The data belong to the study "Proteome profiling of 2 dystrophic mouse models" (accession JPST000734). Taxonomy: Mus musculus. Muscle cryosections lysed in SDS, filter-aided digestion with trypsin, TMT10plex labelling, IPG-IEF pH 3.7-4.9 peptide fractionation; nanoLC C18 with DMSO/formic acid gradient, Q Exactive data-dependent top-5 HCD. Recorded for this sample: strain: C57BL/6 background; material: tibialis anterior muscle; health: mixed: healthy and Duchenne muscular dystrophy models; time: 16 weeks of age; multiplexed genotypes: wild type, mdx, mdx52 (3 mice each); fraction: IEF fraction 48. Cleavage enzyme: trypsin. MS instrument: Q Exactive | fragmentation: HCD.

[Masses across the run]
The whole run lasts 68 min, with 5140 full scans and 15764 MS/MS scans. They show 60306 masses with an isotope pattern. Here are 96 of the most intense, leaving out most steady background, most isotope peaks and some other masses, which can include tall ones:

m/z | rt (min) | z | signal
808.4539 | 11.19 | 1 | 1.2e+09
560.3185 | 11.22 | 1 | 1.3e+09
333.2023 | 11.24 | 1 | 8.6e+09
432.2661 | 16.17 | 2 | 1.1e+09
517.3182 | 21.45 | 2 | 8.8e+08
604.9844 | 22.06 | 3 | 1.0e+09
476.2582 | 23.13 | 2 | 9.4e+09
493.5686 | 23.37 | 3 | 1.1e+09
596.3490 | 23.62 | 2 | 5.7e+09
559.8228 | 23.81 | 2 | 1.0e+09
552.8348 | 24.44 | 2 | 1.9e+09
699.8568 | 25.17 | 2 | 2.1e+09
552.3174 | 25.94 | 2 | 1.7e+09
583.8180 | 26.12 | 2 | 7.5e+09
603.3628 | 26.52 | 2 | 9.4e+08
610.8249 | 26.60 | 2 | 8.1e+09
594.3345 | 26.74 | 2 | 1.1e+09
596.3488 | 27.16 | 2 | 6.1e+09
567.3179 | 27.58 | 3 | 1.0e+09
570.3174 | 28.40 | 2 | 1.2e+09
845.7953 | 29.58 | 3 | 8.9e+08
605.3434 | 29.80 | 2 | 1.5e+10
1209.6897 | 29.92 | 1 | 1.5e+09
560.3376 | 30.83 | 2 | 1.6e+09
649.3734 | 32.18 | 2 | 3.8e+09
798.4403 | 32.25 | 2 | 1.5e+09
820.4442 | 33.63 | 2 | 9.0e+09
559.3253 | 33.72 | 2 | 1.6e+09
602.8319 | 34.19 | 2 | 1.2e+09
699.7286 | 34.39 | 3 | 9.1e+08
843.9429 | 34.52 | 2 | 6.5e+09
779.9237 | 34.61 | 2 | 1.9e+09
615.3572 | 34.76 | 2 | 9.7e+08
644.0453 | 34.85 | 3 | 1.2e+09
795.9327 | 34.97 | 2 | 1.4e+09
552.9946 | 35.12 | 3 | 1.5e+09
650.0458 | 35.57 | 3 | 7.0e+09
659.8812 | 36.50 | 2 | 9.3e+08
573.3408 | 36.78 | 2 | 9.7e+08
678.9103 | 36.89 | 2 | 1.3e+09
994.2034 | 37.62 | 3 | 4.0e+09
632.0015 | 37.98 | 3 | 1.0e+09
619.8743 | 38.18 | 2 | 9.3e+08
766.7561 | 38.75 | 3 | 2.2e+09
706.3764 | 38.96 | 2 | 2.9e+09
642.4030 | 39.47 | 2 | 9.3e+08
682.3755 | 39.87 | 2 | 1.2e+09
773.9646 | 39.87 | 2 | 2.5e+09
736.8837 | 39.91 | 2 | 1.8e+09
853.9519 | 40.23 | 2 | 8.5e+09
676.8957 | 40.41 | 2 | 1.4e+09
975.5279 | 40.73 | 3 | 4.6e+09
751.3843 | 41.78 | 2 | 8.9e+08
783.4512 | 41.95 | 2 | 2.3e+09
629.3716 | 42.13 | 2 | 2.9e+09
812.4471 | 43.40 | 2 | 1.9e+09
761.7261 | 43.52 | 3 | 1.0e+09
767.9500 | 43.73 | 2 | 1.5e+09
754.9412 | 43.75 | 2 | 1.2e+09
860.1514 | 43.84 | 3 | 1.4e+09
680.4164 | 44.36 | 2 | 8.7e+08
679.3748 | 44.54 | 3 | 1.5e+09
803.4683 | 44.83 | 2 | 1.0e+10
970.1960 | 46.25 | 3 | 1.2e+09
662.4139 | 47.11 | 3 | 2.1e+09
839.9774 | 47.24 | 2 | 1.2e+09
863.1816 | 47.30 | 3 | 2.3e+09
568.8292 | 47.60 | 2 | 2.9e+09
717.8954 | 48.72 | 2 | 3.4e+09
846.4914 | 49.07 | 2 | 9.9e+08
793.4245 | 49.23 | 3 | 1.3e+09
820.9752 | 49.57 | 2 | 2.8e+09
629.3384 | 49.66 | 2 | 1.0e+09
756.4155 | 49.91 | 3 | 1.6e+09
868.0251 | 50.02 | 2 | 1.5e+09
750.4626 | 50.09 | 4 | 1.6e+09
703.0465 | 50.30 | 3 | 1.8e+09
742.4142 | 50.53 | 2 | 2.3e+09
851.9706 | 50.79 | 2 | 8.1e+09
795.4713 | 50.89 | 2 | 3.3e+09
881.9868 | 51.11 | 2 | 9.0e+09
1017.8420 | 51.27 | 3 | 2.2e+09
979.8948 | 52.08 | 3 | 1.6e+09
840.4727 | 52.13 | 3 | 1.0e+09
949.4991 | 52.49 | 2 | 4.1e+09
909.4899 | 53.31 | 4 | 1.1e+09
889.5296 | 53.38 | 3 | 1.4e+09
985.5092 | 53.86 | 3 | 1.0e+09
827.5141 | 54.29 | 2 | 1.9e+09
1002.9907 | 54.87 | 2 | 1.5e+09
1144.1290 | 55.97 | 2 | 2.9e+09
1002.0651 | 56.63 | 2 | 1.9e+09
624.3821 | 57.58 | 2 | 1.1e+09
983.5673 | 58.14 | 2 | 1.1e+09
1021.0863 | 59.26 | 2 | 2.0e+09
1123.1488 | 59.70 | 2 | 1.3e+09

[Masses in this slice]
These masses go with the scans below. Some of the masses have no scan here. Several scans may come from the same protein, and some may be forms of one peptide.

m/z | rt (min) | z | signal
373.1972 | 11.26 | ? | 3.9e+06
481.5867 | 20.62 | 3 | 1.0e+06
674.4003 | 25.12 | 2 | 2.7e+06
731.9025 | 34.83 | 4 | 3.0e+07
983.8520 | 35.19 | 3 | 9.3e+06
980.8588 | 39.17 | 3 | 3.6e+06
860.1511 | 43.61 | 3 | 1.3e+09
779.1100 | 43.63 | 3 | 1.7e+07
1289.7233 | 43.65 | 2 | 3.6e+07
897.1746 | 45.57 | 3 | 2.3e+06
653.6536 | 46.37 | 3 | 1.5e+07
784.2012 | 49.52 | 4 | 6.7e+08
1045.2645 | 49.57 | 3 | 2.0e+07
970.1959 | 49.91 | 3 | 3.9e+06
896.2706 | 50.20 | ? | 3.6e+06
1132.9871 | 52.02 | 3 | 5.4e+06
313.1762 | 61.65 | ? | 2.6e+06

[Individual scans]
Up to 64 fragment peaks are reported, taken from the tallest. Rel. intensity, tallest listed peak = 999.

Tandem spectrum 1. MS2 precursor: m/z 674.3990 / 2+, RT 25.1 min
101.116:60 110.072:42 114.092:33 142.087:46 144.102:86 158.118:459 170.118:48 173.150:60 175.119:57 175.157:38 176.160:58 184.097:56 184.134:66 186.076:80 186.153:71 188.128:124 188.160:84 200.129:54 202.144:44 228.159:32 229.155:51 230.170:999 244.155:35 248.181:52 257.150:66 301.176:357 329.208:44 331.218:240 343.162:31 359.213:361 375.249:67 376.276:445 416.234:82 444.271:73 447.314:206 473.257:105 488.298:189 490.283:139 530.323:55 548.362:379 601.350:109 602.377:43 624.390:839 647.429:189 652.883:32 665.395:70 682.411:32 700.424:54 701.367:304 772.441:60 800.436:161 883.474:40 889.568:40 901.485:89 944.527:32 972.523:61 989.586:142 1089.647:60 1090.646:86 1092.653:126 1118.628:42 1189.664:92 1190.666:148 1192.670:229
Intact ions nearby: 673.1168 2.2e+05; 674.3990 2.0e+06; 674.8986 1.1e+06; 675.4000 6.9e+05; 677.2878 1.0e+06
Peak assignments: [(230.170, "intact tag"), (331.218, "a1"), (343.162, "int GGK(succ)"), (359.213, "b1"), (376.276, "y1"), (416.234, "b2"), (447.314, "y2"), (473.257, "b3"), (548.362, "y3"), (647.429, "y4"), (665.395, "precursor-H2O++"), (701.367, "b4"), (772.441, "a5"), (800.436, "b5"), (883.474, "b6-H2O"), (901.485, "b6"), (944.527, "a7"), (972.523, "b7"), (989.586, "y7")]
Putative peptide: (tmt)-EGGK(succ)VTAK(tmt), probability 0.90

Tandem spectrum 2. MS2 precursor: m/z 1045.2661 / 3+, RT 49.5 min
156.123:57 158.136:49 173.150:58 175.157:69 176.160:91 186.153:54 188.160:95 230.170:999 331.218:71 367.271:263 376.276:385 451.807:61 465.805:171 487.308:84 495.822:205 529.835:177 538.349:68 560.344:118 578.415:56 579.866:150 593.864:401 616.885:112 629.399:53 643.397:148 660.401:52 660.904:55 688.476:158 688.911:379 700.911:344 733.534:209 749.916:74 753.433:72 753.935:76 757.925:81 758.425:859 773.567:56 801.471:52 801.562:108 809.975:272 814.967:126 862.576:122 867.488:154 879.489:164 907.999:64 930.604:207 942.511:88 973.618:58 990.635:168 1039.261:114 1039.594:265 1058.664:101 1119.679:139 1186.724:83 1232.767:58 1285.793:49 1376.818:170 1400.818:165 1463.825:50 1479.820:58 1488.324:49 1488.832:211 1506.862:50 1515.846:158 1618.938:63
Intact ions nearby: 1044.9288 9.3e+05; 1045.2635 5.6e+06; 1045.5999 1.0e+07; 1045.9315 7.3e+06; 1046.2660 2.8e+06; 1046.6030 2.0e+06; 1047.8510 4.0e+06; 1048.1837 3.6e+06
Peak assignments: [(230.170, "intact tag"), (331.218, "b1"), (367.271, "y2++"), (376.276, "y1"), (465.805, "b4++"), (487.308, "y4-NH3++"), (495.822, "y4++"), (529.835, "b5++"), (560.344, "y5++"), (593.864, "b6++"), (616.885, "y6++"), (643.397, "b7++"), (660.401, "y7++"), (660.904, "y7++ 13C"), (688.476, "b2"), (688.911, "y8++"), (700.911, "b8++"), (733.534, "y2"), (749.916, "b9-NH3++"), (753.433, "y9++"), (753.935, "y9++ 13C"), (758.425, "b9++"), (773.567, "a3"), (801.562, "b3"), (809.975, "y10++"), (814.967, "b10++"), (862.576, "y3"), (867.488, "y11++"), (879.489, "b11++"), (907.999, "b12++"), (930.604, "b4"), (942.511, "b13-H2O++"), (990.635, "y4"), (1039.261, "precursor-H2O+++"), (1039.594, "precursor-NH3+++"), (1058.664, "b5"), (1119.679, "y5"), (1186.724, "b6"), (1232.767, "y6"), (1285.793, "b7"), (1376.818, "y8"), (1400.818, "b8"), (1488.832, "y9-NH3"), (1515.846, "b9"), (1618.938, "y10")]
Putative peptide: (tmt)-TK(tmt)LEQQVDDLEGSLEQEK(tmt)K(tmt), probability 0.99

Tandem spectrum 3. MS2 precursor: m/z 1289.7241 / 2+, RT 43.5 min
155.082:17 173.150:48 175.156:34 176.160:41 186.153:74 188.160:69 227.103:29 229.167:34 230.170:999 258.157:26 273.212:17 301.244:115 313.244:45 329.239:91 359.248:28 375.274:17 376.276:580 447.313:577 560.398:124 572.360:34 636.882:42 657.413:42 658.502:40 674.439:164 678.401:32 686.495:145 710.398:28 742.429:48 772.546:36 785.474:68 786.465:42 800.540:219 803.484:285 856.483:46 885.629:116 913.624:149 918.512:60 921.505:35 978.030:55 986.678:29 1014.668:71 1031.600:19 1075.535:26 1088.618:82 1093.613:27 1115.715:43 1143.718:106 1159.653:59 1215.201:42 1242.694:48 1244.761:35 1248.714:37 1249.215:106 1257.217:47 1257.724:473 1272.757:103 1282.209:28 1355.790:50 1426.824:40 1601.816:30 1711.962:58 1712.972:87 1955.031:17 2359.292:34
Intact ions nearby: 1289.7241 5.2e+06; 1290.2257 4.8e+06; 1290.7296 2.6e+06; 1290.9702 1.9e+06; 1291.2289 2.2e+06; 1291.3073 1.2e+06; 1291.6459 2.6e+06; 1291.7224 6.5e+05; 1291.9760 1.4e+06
Peak assignments: [(230.170, "intact tag"), (301.244, "a1"), (329.239, "b1"), (359.248, "y1-NH3"), (376.276, "y1"), (447.313, "y2"), (560.398, "y3"), (657.413, "y4-NH3"), (658.502, "a2"), (674.439, "y4"), (686.495, "b2"), (710.398, "b8++"), (772.546, "a3"), (785.474, "y5-H2O"), (800.540, "b3"), (803.484, "y5"), (885.629, "a4"), (913.624, "b4"), (918.512, "y6"), (986.678, "a5"), (1014.668, "b5"), (1031.600, "y7"), (1088.618, "y8"), (1115.715, "a6"), (1143.718, "b6"), (1159.653, "y9"), (1242.694, "y10-CH4SO"), (1244.761, "a7"), (1257.724, "precursor-CH4SO++"), (1272.757, "b7"), (1355.790, "b8-CH4SO"), (1426.824, "b9-CH4SO"), (1601.816, "y13-CH4SO"), (1711.962, "b12-CH4SO"), (1712.972, "b12-CH4SO 13C")]
Putative peptide: (tmt)-VK(tmt)NLTEEM(ox)AGLDENIAK(tmt), probability 0.99

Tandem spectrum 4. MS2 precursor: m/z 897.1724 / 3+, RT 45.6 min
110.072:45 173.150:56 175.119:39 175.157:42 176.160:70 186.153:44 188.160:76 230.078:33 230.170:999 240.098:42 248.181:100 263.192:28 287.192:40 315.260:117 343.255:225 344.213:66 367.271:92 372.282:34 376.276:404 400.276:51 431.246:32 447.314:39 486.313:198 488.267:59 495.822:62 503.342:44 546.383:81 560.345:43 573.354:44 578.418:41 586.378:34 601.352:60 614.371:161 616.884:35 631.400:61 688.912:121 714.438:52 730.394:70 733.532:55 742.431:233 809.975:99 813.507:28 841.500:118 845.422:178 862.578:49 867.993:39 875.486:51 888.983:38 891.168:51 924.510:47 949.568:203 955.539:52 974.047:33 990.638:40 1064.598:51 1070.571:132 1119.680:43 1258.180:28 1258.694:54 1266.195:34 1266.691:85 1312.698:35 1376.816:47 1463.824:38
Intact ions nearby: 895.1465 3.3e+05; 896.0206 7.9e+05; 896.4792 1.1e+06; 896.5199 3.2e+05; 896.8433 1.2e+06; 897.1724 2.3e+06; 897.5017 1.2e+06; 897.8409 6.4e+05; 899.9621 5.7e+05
Against scan 2, this peptide measures about 444.28 Da lighter. The peaks in common include that scan's y4, y4++, y5, y5++, y6++, y8, y8++ and y10++. Moved by the same mass: scan 2's b4 to 486.313 (b2 here), b5 to 614.371 (b3 here), b6 to 742.431 (b4 here), b7 to 841.500 (b5 here).
Peak assignments: [(230.170, "intact tag"), (315.260, "a1"), (343.255, "b1"), (367.271, "y2++"), (376.276, "y1"), (486.313, "b2"), (495.822, "y4++"), (560.345, "y5++"), (586.378, "a3"), (614.371, "b3"), (616.884, "y6++"), (688.912, "y8++"), (714.438, "a4"), (733.532, "y2"), (742.431, "b4"), (809.975, "y10++"), (813.507, "a5"), (841.500, "b5"), (862.578, "y3"), (891.168, "precursor-H2O+++"), (990.638, "y4"), (1119.680, "y5"), (1376.816, "y8")]
Putative peptide: (tmt)-LE(me)QQVDDLEGSLEQEK(tmt)K(tmt), probability 0.90

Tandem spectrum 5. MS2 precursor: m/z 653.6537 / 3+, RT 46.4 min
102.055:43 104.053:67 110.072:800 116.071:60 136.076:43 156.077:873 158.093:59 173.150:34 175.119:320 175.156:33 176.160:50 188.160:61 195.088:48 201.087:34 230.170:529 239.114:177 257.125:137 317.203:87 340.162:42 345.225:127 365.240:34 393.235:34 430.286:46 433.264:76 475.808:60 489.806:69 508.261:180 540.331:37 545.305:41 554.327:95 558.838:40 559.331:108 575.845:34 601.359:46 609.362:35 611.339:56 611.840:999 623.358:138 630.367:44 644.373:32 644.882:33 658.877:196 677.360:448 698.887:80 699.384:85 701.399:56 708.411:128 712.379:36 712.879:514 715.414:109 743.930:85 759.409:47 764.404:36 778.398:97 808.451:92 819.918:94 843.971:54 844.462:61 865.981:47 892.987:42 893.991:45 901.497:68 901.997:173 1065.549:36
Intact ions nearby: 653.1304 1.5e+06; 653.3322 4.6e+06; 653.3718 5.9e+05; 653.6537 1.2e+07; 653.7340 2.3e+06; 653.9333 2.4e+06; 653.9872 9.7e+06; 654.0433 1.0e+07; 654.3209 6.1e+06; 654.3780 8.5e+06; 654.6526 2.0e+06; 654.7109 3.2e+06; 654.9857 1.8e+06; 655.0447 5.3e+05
Peak assignments: [(102.055, "immonium E"), (104.053, "immonium M"), (110.072, "immonium H"), (136.076, "immonium Y"), (156.077, "y1"), (230.170, "intact tag"), (239.114, "y2-H2O"), (257.125, "y2"), (340.162, "y3-CH4SO"), (365.240, "a1"), (393.235, "b1"), (433.264, "b3++"), (489.806, "b4++"), (508.261, "b2"), (554.327, "b5++"), (611.840, "b6++"), (677.360, "b7++"), (712.879, "b8++"), (778.398, "b9++")]
Putative peptide: (tmt)-YDK(tmt)IEDMAMM(ox)TH, probability 0.80; or (tmt)-YDK(tmt)IEDMAM(ox)MTH, probability 0.15
The peaks do not settle the modification site.

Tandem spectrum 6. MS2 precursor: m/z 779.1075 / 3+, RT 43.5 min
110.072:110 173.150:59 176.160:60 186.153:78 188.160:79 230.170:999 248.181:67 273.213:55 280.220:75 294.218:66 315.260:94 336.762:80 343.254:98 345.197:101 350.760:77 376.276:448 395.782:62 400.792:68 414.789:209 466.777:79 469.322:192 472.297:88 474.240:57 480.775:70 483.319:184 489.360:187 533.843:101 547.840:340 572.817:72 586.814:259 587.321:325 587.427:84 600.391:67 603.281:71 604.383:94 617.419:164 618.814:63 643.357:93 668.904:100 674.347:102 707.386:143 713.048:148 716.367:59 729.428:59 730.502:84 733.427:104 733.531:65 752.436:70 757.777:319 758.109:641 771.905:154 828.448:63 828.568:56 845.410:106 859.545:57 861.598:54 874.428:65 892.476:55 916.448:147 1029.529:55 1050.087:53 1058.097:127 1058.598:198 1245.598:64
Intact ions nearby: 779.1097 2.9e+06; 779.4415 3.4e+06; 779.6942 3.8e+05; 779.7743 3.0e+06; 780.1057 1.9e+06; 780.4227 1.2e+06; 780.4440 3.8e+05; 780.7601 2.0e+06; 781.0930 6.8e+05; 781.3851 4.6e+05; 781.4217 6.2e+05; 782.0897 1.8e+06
Peak assignments: [(230.170, "intact tag"), (315.260, "a1"), (343.254, "b1"), (376.276, "y1"), (472.297, "b2"), (587.321, "b3"), (716.367, "b4"), (733.531, "y2"), (757.777, "precursor-CH4SO+++"), (758.109, "precursor-CH4SO+++ 13C"), (845.410, "b5"), (861.598, "y3"), (916.448, "b6"), (1029.529, "b7")]
Putative peptide: (tmt)-IEDEQ(deam)ALGM(ox)QLQK(tmt)K(tmt), probability 0.99

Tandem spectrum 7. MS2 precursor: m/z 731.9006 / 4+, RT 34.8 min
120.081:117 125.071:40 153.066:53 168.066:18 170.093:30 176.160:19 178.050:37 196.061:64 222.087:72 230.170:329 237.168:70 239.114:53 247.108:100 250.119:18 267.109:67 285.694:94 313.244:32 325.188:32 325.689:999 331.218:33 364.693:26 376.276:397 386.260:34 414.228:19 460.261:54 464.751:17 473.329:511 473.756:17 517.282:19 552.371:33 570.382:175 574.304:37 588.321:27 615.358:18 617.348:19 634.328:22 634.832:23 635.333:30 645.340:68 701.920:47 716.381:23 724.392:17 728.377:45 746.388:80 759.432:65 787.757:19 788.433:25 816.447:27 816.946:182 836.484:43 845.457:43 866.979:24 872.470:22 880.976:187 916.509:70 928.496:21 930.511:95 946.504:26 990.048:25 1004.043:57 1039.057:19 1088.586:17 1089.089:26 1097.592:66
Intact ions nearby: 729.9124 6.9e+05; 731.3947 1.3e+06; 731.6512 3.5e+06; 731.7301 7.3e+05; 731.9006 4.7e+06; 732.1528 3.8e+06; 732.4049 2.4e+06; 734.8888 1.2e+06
Peak assignments: [(120.081, "immonium F"), (230.170, "intact tag"), (237.168, "y2++"), (285.694, "y3++"), (331.218, "b1"), (376.276, "y1"), (460.261, "b2"), (473.329, "y2"), (517.282, "b3"), (552.371, "y3-H2O"), (570.382, "y3"), (574.304, "b4"), (588.321, "int K(tmt)DD"), (617.348, "a5"), (645.340, "b5"), (701.920, "b10++"), (716.381, "int K(tmt)DDQ"), (728.377, "b6-H2O"), (746.388, "b6"), (759.432, "b11++"), (816.946, "b12++"), (845.457, "b7"), (872.470, "b13-NH3++"), (880.976, "b13++"), (928.496, "b8-H2O"), (930.511, "b14++"), (946.504, "b8"), (1004.043, "b15++")]
Putative peptide: (tmt)-TEGGATVTVK(tmt)DDQVFSM(ox)NPPK(tmt), probability 0.99

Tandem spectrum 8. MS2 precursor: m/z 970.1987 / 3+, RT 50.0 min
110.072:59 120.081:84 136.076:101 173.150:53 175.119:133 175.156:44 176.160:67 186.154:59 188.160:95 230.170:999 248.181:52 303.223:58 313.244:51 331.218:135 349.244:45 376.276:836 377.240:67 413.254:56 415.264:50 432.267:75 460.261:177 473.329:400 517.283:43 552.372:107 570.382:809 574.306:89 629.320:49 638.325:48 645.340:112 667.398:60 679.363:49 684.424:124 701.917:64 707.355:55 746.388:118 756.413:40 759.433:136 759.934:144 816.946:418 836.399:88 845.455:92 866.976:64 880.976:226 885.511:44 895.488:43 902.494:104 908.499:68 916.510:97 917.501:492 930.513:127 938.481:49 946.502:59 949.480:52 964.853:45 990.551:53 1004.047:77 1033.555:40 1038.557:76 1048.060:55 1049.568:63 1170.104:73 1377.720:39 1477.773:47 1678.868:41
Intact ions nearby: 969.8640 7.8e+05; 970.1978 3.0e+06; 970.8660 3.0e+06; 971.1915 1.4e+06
Relative to scan 7, this peptide measures about 16.00 Da lighter. The peaks in common include scan 7's b11++, b12++, b13++, b14++, b15++, y1, y2 and y3.
Peak assignments: [(120.081, "immonium F"), (230.170, "intact tag"), (303.223, "a1"), (331.218, "b1"), (376.276, "y1"), (432.267, "a2"), (460.261, "b2"), (473.329, "y2"), (517.283, "b3"), (552.372, "y3-H2O"), (570.382, "y3"), (574.306, "b4"), (645.340, "b5"), (667.398, "y4-NH3"), (684.424, "y4"), (701.917, "b10++"), (746.388, "b6"), (759.433, "b11++"), (759.934, "b11++ 13C"), (816.946, "b12++"), (845.455, "b7"), (880.976, "b13++"), (902.494, "y6"), (930.513, "b14++"), (946.502, "b8"), (1004.047, "b15++"), (1038.557, "b16-H2O++"), (1049.568, "y7"), (1170.104, "b18++")]
Putative peptide: (tmt)-TEGGATVTVK(tmt)DDQVFSMNPPK(tmt), probability 0.99

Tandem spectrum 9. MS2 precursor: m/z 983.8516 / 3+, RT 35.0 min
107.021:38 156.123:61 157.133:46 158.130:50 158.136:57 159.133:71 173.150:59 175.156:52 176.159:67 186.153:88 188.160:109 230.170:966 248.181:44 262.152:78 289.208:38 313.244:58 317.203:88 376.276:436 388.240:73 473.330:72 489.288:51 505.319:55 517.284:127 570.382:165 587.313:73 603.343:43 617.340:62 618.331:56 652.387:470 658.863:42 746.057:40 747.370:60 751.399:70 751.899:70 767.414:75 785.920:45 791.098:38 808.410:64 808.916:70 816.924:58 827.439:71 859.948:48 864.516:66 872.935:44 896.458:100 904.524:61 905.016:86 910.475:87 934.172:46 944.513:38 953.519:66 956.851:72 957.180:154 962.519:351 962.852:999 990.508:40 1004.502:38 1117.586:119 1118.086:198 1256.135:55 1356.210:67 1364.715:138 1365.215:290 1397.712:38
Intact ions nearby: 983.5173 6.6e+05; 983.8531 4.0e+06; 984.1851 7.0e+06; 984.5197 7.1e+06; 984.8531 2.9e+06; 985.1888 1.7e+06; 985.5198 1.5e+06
Peak assignments: [(230.170, "intact tag"), (289.208, "a1"), (317.203, "b1"), (376.276, "y1"), (388.240, "b2"), (489.288, "a3"), (505.319, "y2"), (517.284, "b3"), (617.340, "b7++"), (618.331, "b4"), (652.387, "y3"), (747.370, "b5"), (767.414, "y4"), (896.458, "y5"), (962.519, "precursor-CH4SO+++"), (962.852, "precursor-CH4SO+++ 13C"), (1364.715, "b8")]
Putative peptide: (tmt)-SAETEK(tmt)EMANM(ox)K(tmt)EDFEK(tmt), probability 0.95; or (tmt)-SAETEK(tmt)EM(ox)ANMK(tmt)EDFEK(tmt), probability 0.05
The peaks do not settle the modification site.

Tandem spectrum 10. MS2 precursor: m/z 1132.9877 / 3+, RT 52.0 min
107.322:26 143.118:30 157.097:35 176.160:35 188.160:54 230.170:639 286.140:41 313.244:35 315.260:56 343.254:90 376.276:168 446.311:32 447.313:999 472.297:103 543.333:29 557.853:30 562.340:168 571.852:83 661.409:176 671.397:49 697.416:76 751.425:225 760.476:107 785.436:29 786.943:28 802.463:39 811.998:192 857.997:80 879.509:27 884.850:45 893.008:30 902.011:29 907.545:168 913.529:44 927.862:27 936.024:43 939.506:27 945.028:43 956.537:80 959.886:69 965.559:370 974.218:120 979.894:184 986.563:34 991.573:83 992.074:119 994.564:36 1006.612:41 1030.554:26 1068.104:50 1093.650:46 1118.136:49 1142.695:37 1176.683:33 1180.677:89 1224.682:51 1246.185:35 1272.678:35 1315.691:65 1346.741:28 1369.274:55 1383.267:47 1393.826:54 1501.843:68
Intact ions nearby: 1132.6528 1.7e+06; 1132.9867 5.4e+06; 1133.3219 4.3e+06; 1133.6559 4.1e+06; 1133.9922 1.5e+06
Peak assignments: [(230.170, "intact tag"), (286.140, "int VDA"), (376.276, "y1"), (447.313, "y2"), (562.340, "y3"), (661.409, "y4"), (760.476, "y5"), (907.545, "y6"), (939.506, "b6-NH3"), (956.537, "b6"), (1006.612, "y7"), (1093.650, "y8"), (1180.677, "y9"), (1501.843, "b21-H2O++")]
Putative peptide: (tmt)-ERIEAQN(deam)K(tmt)PFDAK(tmt)SSVFVVDAK(tmt) via the M+1 peak, probability 0.45; or (tmt)-ERIEAQNK(tmt)PFDAK(tmt)SSVFVVDAK(tmt) via the M+2 peak, probability 0.40
The 1 Da shift has two readings: isotope or deamidation.

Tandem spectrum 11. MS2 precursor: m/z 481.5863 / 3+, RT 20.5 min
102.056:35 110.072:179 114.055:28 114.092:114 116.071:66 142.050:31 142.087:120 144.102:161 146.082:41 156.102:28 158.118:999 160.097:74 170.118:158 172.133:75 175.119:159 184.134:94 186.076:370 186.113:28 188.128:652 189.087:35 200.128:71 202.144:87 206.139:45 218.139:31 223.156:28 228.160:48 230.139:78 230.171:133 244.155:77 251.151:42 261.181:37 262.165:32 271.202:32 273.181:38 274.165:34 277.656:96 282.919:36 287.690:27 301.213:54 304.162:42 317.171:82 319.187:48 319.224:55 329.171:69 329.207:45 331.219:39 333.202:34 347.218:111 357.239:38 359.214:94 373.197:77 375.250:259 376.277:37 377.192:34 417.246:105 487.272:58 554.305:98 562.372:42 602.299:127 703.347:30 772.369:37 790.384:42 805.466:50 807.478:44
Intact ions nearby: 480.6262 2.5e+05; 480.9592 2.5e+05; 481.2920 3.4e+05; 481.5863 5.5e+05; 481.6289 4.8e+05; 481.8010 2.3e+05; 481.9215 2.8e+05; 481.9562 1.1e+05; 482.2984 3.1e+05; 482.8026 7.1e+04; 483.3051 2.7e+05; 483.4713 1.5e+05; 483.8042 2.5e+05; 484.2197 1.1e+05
Peak assignments: [(102.056, "immonium E"), (110.072, "immonium H"), (175.119, "y1"), (230.171, "intact tag"), (277.656, "y4++"), (304.162, "y2"), (331.219, "a1"), (359.214, "b1"), (417.246, "y3"), (487.272, "b2"), (554.305, "y4"), (602.299, "b3"), (703.347, "b4")]
Putative peptide: (tmt)-EQDTNAHLER via the M+1 peak, probability 0.90

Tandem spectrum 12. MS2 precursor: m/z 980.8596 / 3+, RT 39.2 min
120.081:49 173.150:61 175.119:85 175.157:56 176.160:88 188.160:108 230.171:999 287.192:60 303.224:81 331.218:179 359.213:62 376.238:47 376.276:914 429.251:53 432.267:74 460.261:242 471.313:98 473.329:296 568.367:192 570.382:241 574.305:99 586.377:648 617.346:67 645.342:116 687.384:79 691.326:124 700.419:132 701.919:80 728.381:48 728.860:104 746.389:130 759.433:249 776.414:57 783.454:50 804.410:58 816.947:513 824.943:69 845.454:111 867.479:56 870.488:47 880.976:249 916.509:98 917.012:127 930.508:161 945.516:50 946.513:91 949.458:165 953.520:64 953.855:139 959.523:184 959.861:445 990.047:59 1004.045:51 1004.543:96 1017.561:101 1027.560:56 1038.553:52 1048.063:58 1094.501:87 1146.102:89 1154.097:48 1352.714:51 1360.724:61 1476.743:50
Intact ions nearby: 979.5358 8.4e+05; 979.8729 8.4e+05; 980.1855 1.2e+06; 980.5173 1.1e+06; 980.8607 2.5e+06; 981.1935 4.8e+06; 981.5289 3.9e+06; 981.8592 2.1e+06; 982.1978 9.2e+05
Relative to scan 7, this peptide measures about 15.98 Da heavier. Shared peaks include that scan's b10++, b11++, b12++, b13++, b14++, b15++, y1 and y2. Moved by the same mass: that scan's y3 to 586.377.
Peak assignments: [(120.081, "immonium F"), (230.171, "intact tag"), (303.224, "a1"), (331.218, "b1"), (376.276, "y1"), (432.267, "a2"), (460.261, "b2"), (473.329, "y2"), (568.367, "y3-H2O"), (574.305, "b4"), (586.377, "y3"), (617.346, "a5"), (645.342, "b5"), (687.384, "int VK(tmt)DD"), (700.419, "y4"), (701.919, "b10++"), (728.381, "b6-H2O"), (746.389, "b6"), (759.433, "b11++"), (783.454, "y5-CH4SO"), (816.947, "b12++"), (845.454, "b7"), (870.488, "y6-CH4SO"), (880.976, "b13++"), (930.508, "b14++"), (946.513, "b8"), (959.523, "precursor-CH4SO+++"), (959.861, "precursor-CH4SO+++ 13C"), (1004.045, "b15++"), (1004.543, "b15++ 13C"), (1017.561, "y7-CH4SO"), (1027.560, "b9-H2O"), (1038.553, "b16-H2O++")]
Putative peptide: (tmt)-TEGGATVTVK(tmt)DDQVFSM(ox)NP(ox)PK(tmt), probability 0.70

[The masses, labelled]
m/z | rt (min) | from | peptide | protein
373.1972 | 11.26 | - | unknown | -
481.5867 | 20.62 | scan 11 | (tmt)-EQDTNAHLER via the M+1 peak | a variant or close relative of Myh4
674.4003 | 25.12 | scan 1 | (tmt)-EGGK(succ)VTAK(tmt) | Myh4 (or a close relative)
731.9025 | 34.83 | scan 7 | (tmt)-TEGGATVTVK(tmt)DDQVFSM(ox)NPPK(tmt) | Myh4
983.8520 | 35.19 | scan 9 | (tmt)-SAETEK(tmt)EMANM(ox)K(tmt)EDFEK(tmt) (site uncertain) | Myh4
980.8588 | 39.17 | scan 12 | (tmt)-TEGGATVTVK(tmt)DDQVFSM(ox)NP(ox)PK(tmt) (uncertain) | Myh4, if the peptide is right
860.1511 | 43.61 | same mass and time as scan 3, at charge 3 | (tmt)-VK(tmt)NLTEEM(ox)AGLDENIAK(tmt) | Myh4 (or a close relative)
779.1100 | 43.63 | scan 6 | (tmt)-IEDEQ(deam)ALGM(ox)QLQK(tmt)K(tmt) | Myh4 (or a close relative)
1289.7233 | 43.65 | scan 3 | (tmt)-VK(tmt)NLTEEM(ox)AGLDENIAK(tmt) | Myh4 (or a close relative)
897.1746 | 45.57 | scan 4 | (tmt)-LE(me)QQVDDLEGSLEQEK(tmt)K(tmt) | Myh4 (or a close relative)
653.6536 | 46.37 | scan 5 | (tmt)-YDK(tmt)IEDMAMM(ox)TH (site uncertain) | Myh4 (or a close relative)
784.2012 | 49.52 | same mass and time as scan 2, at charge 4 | (tmt)-TK(tmt)LEQQVDDLEGSLEQEK(tmt)K(tmt) | Myh4 (or a close relative)
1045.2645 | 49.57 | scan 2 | (tmt)-TK(tmt)LEQQVDDLEGSLEQEK(tmt)K(tmt) | Myh4 (or a close relative)
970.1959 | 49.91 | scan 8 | (tmt)-TEGGATVTVK(tmt)DDQVFSMNPPK(tmt) | Myh4
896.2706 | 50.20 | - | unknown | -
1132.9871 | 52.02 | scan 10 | (tmt)-ERIEAQN(deam)K(tmt)PFDAK(tmt)SSVFVVDAK(tmt) via the M+1 peak (uncertain) | Myh4 (or a close relative)
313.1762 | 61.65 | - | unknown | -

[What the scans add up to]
- Scans 1, 2, 3, 4, 5, 6, 7, 8, 9, 10 and 11: 10 peptides of Myosin-4 (Myh4, Q5SX39) or of its close relatives. Scan 12 may belong here too.